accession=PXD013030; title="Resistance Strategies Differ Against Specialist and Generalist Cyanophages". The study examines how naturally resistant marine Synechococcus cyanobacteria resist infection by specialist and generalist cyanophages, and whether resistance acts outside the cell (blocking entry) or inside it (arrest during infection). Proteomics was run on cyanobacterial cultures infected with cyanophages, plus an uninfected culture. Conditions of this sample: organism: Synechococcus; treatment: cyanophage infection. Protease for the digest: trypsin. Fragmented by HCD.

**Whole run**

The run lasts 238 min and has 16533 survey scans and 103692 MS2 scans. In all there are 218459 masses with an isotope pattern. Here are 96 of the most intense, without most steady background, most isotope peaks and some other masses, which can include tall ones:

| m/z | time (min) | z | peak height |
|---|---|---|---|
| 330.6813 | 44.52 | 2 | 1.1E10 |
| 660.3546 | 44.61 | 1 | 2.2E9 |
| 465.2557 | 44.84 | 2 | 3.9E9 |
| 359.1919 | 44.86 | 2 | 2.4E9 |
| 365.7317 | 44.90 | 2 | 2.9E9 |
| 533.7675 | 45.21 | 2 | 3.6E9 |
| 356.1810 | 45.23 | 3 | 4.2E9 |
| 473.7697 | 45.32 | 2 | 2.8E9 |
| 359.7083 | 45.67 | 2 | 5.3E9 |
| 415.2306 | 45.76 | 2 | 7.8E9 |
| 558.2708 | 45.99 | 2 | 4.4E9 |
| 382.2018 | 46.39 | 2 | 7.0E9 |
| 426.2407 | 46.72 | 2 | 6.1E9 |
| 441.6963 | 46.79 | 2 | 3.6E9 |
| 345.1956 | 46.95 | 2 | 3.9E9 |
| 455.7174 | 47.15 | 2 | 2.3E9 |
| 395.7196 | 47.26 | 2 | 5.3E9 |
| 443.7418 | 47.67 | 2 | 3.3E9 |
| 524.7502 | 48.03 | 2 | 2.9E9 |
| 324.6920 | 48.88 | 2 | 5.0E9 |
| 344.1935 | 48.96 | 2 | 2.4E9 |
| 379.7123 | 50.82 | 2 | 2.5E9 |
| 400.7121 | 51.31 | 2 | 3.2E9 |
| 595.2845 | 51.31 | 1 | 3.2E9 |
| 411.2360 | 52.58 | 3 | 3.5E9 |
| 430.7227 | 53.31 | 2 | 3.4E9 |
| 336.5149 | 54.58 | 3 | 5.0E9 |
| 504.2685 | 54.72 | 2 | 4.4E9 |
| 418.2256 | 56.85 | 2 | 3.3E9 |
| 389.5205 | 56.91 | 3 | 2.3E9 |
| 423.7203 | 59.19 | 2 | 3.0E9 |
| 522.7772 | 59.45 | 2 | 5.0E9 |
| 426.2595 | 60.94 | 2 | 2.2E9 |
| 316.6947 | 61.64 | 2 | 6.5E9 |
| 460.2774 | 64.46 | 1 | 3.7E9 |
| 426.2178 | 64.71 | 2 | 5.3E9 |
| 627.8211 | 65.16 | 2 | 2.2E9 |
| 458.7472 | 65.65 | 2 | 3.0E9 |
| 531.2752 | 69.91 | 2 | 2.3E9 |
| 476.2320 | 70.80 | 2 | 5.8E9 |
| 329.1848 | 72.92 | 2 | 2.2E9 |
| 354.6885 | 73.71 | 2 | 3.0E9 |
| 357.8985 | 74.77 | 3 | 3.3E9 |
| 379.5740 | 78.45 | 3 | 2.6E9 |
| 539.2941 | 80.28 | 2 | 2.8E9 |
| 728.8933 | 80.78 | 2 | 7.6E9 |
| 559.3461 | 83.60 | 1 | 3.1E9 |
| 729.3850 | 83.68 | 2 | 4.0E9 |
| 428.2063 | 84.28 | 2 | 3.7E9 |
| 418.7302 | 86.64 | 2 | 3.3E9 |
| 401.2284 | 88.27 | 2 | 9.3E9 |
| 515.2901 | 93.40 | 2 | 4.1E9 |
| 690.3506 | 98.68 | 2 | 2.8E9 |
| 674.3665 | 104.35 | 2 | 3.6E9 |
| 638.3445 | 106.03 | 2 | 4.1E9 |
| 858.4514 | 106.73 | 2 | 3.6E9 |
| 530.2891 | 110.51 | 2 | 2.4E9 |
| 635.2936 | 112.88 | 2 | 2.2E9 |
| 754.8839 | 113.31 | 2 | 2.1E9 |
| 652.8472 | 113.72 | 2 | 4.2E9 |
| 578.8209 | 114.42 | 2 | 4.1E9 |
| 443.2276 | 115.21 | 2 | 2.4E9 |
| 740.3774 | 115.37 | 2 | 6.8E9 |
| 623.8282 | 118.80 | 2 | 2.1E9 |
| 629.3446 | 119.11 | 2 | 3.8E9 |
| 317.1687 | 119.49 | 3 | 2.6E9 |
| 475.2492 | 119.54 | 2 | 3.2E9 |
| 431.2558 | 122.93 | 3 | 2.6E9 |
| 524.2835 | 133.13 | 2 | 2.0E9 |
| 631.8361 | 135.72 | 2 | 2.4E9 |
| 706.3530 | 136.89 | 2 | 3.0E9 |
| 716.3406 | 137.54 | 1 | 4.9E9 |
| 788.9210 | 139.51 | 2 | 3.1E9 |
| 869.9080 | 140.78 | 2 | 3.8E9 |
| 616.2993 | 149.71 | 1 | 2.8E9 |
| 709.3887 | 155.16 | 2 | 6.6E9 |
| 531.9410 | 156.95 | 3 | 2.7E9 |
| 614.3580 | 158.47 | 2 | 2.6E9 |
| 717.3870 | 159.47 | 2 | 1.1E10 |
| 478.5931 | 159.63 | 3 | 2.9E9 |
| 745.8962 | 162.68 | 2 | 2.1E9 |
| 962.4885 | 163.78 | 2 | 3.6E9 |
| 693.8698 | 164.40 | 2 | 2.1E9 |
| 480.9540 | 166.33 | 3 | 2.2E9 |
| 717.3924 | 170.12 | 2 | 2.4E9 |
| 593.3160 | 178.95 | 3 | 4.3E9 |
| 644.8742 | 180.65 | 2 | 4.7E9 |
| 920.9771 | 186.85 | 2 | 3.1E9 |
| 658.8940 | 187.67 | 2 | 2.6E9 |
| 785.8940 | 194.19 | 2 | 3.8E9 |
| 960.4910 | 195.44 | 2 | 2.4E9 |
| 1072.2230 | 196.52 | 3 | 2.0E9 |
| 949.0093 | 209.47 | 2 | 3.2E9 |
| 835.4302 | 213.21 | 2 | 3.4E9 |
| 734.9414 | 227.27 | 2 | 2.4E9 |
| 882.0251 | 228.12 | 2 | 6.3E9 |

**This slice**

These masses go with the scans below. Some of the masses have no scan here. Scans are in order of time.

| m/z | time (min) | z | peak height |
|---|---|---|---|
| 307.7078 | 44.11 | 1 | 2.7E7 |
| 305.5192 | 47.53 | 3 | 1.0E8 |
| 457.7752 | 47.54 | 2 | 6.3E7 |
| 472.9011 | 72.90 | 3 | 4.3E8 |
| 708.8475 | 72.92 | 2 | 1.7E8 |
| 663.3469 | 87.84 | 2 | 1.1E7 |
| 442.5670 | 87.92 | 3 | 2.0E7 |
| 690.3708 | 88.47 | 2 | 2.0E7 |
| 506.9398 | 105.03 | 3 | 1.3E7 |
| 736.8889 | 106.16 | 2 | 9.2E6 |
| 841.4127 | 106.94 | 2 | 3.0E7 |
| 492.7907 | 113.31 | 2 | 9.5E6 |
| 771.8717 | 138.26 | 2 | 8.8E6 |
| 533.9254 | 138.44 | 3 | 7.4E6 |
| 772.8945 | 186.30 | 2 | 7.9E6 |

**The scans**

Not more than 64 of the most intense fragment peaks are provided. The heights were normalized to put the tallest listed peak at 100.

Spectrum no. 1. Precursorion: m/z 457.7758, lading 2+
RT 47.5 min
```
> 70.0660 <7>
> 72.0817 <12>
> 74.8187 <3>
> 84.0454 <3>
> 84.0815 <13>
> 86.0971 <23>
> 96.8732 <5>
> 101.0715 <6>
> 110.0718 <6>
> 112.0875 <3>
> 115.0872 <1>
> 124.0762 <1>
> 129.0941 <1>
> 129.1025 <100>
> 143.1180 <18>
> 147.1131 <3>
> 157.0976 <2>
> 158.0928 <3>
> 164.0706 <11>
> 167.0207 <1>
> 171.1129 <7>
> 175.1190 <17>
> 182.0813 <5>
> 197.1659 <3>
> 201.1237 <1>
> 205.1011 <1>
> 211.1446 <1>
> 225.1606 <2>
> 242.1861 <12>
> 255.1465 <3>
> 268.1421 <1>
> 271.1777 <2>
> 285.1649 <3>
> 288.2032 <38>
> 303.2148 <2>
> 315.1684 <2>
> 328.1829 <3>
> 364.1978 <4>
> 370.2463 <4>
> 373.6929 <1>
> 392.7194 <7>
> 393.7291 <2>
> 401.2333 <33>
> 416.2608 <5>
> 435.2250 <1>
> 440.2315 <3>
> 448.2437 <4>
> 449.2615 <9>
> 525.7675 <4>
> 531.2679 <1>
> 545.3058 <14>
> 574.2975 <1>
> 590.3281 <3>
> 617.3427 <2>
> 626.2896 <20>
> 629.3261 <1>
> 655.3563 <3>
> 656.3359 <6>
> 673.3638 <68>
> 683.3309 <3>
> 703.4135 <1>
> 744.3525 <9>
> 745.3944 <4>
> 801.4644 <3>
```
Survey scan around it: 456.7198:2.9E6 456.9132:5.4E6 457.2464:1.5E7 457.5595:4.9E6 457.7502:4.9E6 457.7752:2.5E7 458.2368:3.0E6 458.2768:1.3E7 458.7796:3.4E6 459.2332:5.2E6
Assignment: LKQEQLR (99%)
Peak identities:
* 84.0454 = E-H2O immonium
* 84.0815 = K-NH3 immonium
* 86.0971 = L/I immonium
* 101.0715 = Q immonium
* 112.0875 = R-NH3 immonium
* 158.0928 = y1-NH3
* 175.1190 = y1
* 225.1606 = b2-NH3
* 242.1861 = b2
* 271.1777 = y2-NH3
* 288.2032 = y2
* 328.1829 = y5-H2O++
* 370.2463 = b3
* 392.7194 = y6-NH3++
* 401.2333 = y6++
* 416.2608 = y3
* 449.2615 = precursor-NH3++
* 545.3058 = y4
* 655.3563 = y5-H2O
* 656.3359 = y5-NH3
* 673.3638 = y5
* 801.4644 = y6

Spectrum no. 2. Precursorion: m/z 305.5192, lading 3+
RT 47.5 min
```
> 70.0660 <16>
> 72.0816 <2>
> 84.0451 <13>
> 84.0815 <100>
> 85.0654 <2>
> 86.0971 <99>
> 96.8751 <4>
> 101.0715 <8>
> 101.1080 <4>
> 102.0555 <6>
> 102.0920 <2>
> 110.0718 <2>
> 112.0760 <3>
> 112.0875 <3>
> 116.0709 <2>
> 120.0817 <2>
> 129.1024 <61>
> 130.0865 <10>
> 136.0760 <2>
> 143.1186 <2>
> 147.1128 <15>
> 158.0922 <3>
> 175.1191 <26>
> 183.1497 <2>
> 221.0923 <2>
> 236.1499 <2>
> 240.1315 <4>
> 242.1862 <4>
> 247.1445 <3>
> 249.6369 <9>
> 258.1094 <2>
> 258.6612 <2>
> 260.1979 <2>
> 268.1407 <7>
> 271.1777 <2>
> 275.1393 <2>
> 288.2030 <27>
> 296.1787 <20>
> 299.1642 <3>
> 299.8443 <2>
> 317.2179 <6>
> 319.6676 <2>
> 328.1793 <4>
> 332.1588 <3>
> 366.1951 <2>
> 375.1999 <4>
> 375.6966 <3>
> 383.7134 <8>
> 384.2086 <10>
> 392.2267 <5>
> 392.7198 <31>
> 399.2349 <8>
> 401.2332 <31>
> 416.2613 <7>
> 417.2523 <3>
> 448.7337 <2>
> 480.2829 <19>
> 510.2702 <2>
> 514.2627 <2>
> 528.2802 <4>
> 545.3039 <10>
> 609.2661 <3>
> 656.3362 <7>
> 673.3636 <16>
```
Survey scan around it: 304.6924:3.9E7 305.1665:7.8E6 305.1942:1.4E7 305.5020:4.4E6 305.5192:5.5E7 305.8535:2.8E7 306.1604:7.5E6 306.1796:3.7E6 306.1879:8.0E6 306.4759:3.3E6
Same neutral mass as scan 1, at another charge and at about the same time. Recurring here: scan 1's b2, y1, y2, y3, y4, y5 and y6++.
Assignment: LKQEQLR (99%)
Peak identities:
* 84.0451 = E-H2O immonium
* 84.0815 = K-NH3 immonium
* 86.0971 = L/I immonium
* 101.0715 = Q immonium
* 101.1080 = K immonium
* 102.0555 = E immonium
* 112.0875 = R-NH3 immonium
* 158.0922 = y1-NH3
* 175.1191 = y1
* 242.1862 = b2
* 258.1094 = QE internal
* 271.1777 = y2-NH3
* 288.2030 = y2
* 299.8443 = precursor-NH3+++
* 328.1793 = y5-H2O++
* 392.2267 = y6-H2O++
* 392.7198 = y6-NH3++
* 399.2349 = y3-NH3
* 401.2332 = y6++
* 416.2613 = y3
* 514.2627 = KQEQ internal
* 528.2802 = y4-NH3
* 545.3039 = y4
* 656.3362 = y5-NH3
* 673.3636 = y5

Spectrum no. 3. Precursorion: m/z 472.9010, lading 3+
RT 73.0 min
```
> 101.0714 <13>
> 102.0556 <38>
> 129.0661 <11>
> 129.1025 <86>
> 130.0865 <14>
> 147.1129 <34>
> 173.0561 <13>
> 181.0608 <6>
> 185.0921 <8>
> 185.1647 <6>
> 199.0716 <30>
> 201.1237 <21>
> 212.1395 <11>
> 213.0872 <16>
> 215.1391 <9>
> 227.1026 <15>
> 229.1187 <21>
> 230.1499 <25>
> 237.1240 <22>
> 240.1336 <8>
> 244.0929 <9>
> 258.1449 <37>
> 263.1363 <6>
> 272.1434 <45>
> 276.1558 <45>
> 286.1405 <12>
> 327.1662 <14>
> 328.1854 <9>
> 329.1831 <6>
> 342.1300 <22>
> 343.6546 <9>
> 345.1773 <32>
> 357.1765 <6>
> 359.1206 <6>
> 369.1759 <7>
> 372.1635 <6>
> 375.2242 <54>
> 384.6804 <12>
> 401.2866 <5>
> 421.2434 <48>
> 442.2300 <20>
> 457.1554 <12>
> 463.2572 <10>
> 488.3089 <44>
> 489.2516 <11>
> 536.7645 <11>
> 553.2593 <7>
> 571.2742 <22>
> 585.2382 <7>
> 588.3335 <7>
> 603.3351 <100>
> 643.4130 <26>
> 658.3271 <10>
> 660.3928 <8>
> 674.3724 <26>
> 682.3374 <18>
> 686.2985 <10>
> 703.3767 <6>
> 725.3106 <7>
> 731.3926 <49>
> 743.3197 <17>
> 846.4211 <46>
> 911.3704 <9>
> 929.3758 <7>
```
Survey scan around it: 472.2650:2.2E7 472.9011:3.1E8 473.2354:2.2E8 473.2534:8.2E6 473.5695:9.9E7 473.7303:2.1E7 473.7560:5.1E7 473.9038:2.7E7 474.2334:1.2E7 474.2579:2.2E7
Assignment: TKDPEDGADLVEK (99%)
Peak identities:
* 101.0714 = GA-CO internal
* 102.0556 = E immonium
* 129.0661 = GA internal
* 129.1025 = y1-H2O
* 130.0865 = y1-NH3
* 147.1129 = y1
* 173.0561 = DG internal
* 185.0921 = DP-CO internal
* 201.1237 = DL-CO internal
* 212.1395 = b2-H2O
* 213.0872 = DP internal
* 227.1026 = PE internal
* 229.1187 = DL internal
* 230.1499 = b2
* 244.0929 = DGA internal
* 258.1449 = y2-H2O
* 276.1558 = y2
* 286.1405 = b5++
* 327.1662 = b3-H2O
* 328.1854 = DLV internal
* 342.1300 = DPE internal
* 343.6546 = b6++
* 345.1773 = b3
* 357.1765 = GADL internal
* 359.1206 = DGAD internal
* 372.1635 = b7++
* 375.2242 = y3
* 442.2300 = b4
* 457.1554 = DPED internal
* 488.3089 = y4
* 536.7645 = y10++
* 553.2593 = b5-H2O
* 571.2742 = b5
* 603.3351 = y5
* 658.3271 = y12++
* 674.3724 = y6
* 686.2985 = b6
* 725.3106 = b7-H2O
* 731.3926 = y7
* 743.3197 = b7
* 846.4211 = y8
* 911.3704 = b9-H2O

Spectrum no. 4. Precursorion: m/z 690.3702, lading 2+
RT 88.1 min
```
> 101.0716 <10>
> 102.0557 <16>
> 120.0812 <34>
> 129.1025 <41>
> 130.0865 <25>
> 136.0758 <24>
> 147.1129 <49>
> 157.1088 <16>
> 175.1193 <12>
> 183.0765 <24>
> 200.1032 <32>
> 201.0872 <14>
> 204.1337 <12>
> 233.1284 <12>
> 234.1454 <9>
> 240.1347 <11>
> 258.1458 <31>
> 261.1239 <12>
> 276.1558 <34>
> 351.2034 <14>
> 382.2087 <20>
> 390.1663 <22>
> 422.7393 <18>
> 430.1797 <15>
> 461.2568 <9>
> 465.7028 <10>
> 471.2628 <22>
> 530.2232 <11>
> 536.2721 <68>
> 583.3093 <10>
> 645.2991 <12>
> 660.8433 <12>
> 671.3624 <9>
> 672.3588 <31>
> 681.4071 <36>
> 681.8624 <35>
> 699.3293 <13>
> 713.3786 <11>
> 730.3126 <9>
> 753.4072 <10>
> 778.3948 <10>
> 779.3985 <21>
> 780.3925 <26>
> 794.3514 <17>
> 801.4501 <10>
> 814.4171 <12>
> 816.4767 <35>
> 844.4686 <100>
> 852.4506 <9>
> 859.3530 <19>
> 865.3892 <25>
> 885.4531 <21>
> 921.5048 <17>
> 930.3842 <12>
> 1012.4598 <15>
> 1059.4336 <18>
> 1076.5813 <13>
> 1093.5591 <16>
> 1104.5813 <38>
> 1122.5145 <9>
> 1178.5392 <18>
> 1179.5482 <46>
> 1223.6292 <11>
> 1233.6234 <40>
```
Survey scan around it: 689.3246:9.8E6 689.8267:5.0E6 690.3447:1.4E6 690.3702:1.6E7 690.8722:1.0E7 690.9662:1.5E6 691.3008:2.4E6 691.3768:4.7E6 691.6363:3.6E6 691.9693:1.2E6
Assignment: RPVTVQYPYEK (99%)
Peak identities:
* 101.0716 = Q immonium
* 102.0557 = E immonium
* 129.1025 = y1-H2O
* 130.0865 = y1-NH3
* 136.0758 = Y immonium
* 147.1129 = y1
* 258.1458 = y2-H2O
* 276.1558 = y2
* 390.1663 = PYE internal
* 422.7393 = b7++
* 471.2628 = b8++
* 536.2721 = y4
* 681.4071 = b6
* 681.8624 = precursor-NH3++
* 699.3293 = y5
* 816.4767 = a7
* 844.4686 = b7
* 1104.5813 = b9
* 1223.6292 = y10
* 1233.6234 = b10

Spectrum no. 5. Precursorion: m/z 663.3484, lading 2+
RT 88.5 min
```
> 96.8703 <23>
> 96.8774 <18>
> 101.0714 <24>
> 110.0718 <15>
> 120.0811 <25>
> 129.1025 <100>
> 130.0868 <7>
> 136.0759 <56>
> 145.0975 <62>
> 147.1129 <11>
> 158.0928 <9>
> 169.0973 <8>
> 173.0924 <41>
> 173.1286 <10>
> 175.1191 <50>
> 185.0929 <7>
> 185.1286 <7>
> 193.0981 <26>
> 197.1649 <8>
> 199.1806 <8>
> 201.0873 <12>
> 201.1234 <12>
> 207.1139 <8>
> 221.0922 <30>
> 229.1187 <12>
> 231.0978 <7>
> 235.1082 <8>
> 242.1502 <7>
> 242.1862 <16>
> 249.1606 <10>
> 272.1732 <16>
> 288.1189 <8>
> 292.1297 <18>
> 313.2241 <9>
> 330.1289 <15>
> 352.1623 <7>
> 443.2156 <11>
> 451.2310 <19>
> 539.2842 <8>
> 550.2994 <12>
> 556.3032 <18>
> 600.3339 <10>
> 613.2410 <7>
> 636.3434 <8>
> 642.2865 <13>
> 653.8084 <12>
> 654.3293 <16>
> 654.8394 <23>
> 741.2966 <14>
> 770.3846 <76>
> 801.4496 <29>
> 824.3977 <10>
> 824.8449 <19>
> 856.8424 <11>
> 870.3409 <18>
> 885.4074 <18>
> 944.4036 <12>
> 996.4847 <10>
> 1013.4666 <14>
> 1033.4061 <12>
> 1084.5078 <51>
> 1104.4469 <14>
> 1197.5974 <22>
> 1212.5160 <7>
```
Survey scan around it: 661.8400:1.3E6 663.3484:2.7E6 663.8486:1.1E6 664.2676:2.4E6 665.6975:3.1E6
Assignment: KLAQDPTFYSR (99%)
Peak identities:
* 101.0714 = Q immonium
* 120.0811 = F immonium
* 136.0759 = Y immonium
* 158.0928 = y1-NH3
* 175.1191 = y1
* 242.1862 = b2
* 313.2241 = b3
* 443.2156 = y7++
* 539.2842 = b5-NH3
* 556.3032 = b5
* 636.3434 = b6-NH3
* 654.8394 = precursor-NH3++
* 770.3846 = y6
* 885.4074 = y7
* 1013.4666 = y8
* 1084.5078 = y9
* 1197.5974 = y10

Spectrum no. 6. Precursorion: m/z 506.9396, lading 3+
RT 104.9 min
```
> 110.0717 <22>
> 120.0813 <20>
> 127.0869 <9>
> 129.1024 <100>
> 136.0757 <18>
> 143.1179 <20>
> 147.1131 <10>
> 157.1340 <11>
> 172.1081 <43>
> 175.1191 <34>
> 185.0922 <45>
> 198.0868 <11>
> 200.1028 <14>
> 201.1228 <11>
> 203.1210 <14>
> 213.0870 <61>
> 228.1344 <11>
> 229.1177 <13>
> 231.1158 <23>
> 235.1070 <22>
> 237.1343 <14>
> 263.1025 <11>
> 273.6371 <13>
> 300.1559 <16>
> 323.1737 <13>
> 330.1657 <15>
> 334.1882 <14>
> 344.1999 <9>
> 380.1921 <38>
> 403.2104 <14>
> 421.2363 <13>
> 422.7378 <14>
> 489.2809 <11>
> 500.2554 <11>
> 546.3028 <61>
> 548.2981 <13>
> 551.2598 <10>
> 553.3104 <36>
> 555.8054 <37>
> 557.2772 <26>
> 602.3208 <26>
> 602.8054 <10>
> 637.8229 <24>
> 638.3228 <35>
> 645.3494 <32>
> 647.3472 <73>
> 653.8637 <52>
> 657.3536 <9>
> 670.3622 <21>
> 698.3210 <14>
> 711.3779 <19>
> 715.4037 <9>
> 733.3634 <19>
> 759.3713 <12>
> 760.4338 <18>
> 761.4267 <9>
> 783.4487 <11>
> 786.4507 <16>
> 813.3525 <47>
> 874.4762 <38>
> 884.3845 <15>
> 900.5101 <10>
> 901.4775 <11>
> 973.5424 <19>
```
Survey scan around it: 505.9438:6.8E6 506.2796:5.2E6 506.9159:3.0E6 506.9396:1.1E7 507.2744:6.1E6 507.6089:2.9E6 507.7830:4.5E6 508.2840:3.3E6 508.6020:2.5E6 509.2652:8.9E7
Assignment: PDPVHVNITGGGVTR (99%)
Peak identities:
* 110.0717 = H immonium
* 175.1191 = y1
* 185.0922 = a2
* 201.1228 = VT internal
* 213.0870 = b2
* 228.1344 = NI internal
* 237.1343 = VH internal
* 273.6371 = b5++
* 323.1737 = b6++
* 334.1882 = PVH internal
* 380.1921 = b7++
* 489.2809 = y5
* 546.3028 = y6
* 555.8054 = y11++
* 645.3494 = y13-NH3++
* 647.3472 = y7
* 653.8637 = y13++
* 711.3779 = y14++
* 759.3713 = b7
* 760.4338 = y8
* 874.4762 = y9
* 973.5424 = y10

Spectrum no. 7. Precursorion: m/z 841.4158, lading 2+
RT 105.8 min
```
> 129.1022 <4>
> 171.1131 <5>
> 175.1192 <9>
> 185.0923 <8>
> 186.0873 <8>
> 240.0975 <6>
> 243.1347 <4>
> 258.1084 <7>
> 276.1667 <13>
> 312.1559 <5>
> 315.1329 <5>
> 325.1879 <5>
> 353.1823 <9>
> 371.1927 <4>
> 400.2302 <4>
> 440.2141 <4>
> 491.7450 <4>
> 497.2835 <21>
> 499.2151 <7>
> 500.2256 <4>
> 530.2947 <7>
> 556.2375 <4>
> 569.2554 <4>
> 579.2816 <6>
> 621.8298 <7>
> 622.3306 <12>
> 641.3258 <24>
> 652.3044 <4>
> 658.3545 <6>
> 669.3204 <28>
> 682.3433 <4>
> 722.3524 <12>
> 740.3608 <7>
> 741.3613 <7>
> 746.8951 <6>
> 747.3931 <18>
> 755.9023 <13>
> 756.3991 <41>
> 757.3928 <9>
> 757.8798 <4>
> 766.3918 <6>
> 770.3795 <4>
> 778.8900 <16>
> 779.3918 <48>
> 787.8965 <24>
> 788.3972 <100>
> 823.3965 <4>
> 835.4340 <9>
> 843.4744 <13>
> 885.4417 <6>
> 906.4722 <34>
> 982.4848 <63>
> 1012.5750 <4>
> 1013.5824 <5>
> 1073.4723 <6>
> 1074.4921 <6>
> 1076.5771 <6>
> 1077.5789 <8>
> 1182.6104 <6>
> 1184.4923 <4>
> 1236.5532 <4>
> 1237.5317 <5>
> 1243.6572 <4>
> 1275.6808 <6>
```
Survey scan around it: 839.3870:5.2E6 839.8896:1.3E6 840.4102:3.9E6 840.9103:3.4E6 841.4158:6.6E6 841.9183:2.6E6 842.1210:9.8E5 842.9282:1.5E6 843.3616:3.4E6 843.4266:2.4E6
Assignment: EQLESLPPEEPSAQK (85%)
Peak identities:
* 129.1022 = y1-H2O
* 240.0975 = b2-H2O
* 258.1084 = b2
* 353.1823 = b3-H2O
* 371.1927 = b3
* 491.7450 = y9++
* 530.2947 = y5
* 569.2554 = b5-H2O
* 641.3258 = y6-H2O
* 682.3433 = b6-H2O
* 779.3918 = b7-H2O
* 885.4417 = y8
* 982.4848 = y9
* 1182.6104 = y11

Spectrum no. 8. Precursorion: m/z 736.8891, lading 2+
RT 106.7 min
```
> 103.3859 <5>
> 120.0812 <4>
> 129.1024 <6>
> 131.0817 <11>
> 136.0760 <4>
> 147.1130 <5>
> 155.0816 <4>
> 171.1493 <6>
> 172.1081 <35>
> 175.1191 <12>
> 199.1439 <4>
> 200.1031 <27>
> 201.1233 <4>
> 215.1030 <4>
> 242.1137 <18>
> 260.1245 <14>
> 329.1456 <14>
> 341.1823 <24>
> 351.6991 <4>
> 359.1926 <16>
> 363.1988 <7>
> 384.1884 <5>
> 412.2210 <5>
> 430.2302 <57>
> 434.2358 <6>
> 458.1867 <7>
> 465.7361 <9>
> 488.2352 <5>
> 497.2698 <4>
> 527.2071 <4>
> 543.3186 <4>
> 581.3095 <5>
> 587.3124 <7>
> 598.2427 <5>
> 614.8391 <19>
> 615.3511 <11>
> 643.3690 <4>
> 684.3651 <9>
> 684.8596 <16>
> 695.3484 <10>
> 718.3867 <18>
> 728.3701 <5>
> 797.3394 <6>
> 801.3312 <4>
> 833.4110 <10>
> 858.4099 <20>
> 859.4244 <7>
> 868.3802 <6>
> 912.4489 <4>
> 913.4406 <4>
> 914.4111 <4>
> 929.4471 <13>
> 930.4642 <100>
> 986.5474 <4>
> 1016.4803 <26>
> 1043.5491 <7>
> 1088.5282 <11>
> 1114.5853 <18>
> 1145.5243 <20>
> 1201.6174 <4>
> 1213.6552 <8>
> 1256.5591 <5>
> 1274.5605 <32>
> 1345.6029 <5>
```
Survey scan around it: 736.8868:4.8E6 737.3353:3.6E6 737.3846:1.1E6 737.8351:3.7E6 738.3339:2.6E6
Assignment: no confident match

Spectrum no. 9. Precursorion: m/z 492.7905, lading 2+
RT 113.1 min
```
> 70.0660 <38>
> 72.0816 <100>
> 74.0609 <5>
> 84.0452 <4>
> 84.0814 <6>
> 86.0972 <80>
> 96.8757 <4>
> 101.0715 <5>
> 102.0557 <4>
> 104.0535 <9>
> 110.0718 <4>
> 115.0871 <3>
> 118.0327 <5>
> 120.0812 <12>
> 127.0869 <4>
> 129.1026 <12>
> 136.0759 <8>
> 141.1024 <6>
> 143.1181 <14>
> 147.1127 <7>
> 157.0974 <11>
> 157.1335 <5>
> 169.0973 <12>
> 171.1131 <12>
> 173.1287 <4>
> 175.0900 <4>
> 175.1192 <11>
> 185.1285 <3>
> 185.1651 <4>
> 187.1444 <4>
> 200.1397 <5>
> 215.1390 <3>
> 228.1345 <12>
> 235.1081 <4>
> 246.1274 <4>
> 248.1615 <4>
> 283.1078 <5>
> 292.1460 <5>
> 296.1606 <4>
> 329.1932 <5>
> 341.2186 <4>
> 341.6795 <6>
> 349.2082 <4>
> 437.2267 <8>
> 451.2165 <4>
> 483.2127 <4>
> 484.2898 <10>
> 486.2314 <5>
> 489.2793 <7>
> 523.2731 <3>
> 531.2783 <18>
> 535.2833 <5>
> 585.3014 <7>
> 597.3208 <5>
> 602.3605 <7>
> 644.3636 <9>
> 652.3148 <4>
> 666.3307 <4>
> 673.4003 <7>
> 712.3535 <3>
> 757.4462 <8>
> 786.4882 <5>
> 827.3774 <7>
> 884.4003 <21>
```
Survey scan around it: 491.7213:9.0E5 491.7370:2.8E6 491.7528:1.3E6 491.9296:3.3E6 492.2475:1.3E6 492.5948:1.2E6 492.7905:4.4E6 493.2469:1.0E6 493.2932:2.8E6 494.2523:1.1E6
Assignment: not identified

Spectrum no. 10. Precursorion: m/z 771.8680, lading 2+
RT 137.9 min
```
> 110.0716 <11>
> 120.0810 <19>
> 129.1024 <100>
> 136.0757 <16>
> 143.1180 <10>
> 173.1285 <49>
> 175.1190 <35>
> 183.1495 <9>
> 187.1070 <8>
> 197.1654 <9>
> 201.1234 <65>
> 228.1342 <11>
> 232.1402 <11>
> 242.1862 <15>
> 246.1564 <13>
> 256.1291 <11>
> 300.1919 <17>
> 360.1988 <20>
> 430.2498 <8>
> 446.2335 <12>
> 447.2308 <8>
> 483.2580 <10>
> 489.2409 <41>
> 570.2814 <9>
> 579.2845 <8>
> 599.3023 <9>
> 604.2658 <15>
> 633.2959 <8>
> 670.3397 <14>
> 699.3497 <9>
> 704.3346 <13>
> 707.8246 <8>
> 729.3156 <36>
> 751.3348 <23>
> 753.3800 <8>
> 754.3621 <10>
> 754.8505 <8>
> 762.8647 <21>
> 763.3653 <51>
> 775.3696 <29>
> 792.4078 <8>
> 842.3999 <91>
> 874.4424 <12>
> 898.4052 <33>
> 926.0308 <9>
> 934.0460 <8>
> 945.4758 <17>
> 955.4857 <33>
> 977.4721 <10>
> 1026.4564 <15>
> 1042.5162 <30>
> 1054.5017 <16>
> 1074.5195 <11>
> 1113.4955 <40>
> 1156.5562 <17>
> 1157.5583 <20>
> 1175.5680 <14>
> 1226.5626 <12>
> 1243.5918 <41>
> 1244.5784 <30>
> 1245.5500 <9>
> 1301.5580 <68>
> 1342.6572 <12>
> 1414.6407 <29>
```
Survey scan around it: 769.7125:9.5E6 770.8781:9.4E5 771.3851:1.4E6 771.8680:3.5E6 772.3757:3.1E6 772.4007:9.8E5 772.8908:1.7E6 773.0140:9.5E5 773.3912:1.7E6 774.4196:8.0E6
Assignment: KLGMSQFFDEQGR (90%)
Peak identities:
* 120.0810 = F immonium
* 175.1190 = y1
* 232.1402 = y2
* 242.1862 = b2
* 360.1988 = y3
* 430.2498 = b4
* 489.2409 = y4
* 604.2658 = y5
* 707.8246 = y12++
* 751.3348 = y6
* 762.8647 = precursor-H2O++
* 763.3653 = precursor-NH3++
* 792.4078 = b7
* 898.4052 = y7
* 1026.4564 = y8
* 1054.5017 = b9
* 1113.4955 = y9
* 1301.5580 = y11
* 1414.6407 = y12

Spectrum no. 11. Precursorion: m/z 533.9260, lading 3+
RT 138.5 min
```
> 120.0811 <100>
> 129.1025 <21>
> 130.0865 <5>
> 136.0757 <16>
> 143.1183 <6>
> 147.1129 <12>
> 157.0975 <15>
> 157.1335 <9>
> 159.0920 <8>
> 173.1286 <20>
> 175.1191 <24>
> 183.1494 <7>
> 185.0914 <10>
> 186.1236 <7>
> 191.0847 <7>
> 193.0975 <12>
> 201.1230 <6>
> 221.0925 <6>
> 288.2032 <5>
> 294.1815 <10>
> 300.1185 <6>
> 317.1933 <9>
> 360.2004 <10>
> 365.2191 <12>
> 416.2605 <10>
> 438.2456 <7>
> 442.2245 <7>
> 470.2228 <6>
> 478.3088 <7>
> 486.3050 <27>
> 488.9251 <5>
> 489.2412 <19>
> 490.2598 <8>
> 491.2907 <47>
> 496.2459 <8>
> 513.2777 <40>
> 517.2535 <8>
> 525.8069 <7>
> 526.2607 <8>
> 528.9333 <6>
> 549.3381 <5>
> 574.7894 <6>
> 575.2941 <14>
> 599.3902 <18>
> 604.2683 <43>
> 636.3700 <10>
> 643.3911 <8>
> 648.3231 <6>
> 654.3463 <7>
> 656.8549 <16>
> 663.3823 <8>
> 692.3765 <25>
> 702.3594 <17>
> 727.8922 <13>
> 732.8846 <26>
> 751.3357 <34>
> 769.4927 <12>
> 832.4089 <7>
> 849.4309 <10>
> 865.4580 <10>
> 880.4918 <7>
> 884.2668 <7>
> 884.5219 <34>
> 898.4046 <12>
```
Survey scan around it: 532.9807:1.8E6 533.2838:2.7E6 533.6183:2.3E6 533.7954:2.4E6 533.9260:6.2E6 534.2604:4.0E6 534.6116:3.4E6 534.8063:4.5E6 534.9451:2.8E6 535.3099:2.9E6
Assignment: K[+57.0215]LGMSQFFDEQGR (40%) or KLGM[+57.0215]SQFFDEQGR (20%) or [+57.0215]-KLGMSQFFDEQGR (15%)
Localization is not certain.
Peak identities, taking the likeliest candidate:
* 120.0811 = F immonium
* 175.1191 = y1
* 360.2004 = y3
* 489.2412 = y4
* 604.2683 = y5
* 702.3594 = b6
* 751.3357 = y6
* 832.4089 = b7-NH3
* 849.4309 = b7
* 898.4046 = y7

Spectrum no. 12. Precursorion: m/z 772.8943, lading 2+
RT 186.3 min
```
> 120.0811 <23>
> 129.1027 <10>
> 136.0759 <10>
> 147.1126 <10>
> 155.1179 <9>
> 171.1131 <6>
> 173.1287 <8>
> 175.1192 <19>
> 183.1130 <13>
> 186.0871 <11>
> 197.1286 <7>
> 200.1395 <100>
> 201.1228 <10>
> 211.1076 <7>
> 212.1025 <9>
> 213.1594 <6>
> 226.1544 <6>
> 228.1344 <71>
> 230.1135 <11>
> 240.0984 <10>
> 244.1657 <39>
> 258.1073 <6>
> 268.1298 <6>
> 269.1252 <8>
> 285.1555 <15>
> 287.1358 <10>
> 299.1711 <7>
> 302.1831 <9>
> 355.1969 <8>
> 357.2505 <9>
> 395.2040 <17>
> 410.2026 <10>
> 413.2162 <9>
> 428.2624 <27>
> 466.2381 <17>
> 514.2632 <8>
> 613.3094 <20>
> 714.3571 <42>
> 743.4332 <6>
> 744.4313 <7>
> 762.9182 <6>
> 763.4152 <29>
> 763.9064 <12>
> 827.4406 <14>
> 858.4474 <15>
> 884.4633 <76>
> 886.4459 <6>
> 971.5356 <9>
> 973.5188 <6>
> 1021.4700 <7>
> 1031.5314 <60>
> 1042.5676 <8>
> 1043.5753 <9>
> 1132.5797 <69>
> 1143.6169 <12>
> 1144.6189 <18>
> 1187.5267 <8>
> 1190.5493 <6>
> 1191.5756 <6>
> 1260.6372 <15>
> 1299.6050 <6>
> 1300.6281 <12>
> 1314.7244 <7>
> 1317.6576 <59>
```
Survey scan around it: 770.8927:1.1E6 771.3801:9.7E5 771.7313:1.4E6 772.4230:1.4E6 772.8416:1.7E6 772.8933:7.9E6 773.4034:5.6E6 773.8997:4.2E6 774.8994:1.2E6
Assignment: NLGQTFGLTFAGYR (99%)
Peak identities:
* 120.0811 = F immonium
* 136.0759 = Y immonium
* 171.1131 = LG internal
* 175.1192 = y1
* 186.0871 = GQ internal
* 200.1395 = a2
* 211.1076 = b2-NH3
* 212.1025 = QT-H2O internal
* 228.1344 = b2
* 230.1135 = QT internal
* 268.1298 = b3-NH3
* 269.1252 = GQT-H2O internal
* 285.1555 = b3
* 287.1358 = GQT internal
* 299.1711 = LGQ internal
* 395.2040 = y3
* 413.2162 = b4
* 466.2381 = y4
* 514.2632 = b5
* 613.3094 = y5
* 714.3571 = y6
* 827.4406 = y7
* 884.4633 = y8
* 1031.5314 = y9
* 1132.5797 = y10
* 1260.6372 = y11
* 1300.6281 = y12-NH3
* 1317.6576 = y12

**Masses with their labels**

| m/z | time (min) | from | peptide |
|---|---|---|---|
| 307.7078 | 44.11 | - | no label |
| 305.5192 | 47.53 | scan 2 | LKQEQLR |
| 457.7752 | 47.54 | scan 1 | LKQEQLR |
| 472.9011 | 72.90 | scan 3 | TKDPEDGADLVEK |
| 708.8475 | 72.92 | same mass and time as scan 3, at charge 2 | TKDPEDGADLVEK |
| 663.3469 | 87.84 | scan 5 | KLAQDPTFYSR |
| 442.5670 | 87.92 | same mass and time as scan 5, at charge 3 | KLAQDPTFYSR |
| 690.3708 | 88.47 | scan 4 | RPVTVQYPYEK |
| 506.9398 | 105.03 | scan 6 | PDPVHVNITGGGVTR |
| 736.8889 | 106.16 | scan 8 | no label |
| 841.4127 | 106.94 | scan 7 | EQLESLPPEEPSAQK |
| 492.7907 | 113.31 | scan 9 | no label |
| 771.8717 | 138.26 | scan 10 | KLGMSQFFDEQGR |
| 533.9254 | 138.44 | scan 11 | K[+57.0215]LGMSQFFDEQGR (only a guess) |
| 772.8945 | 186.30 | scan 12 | NLGQTFGLTFAGYR |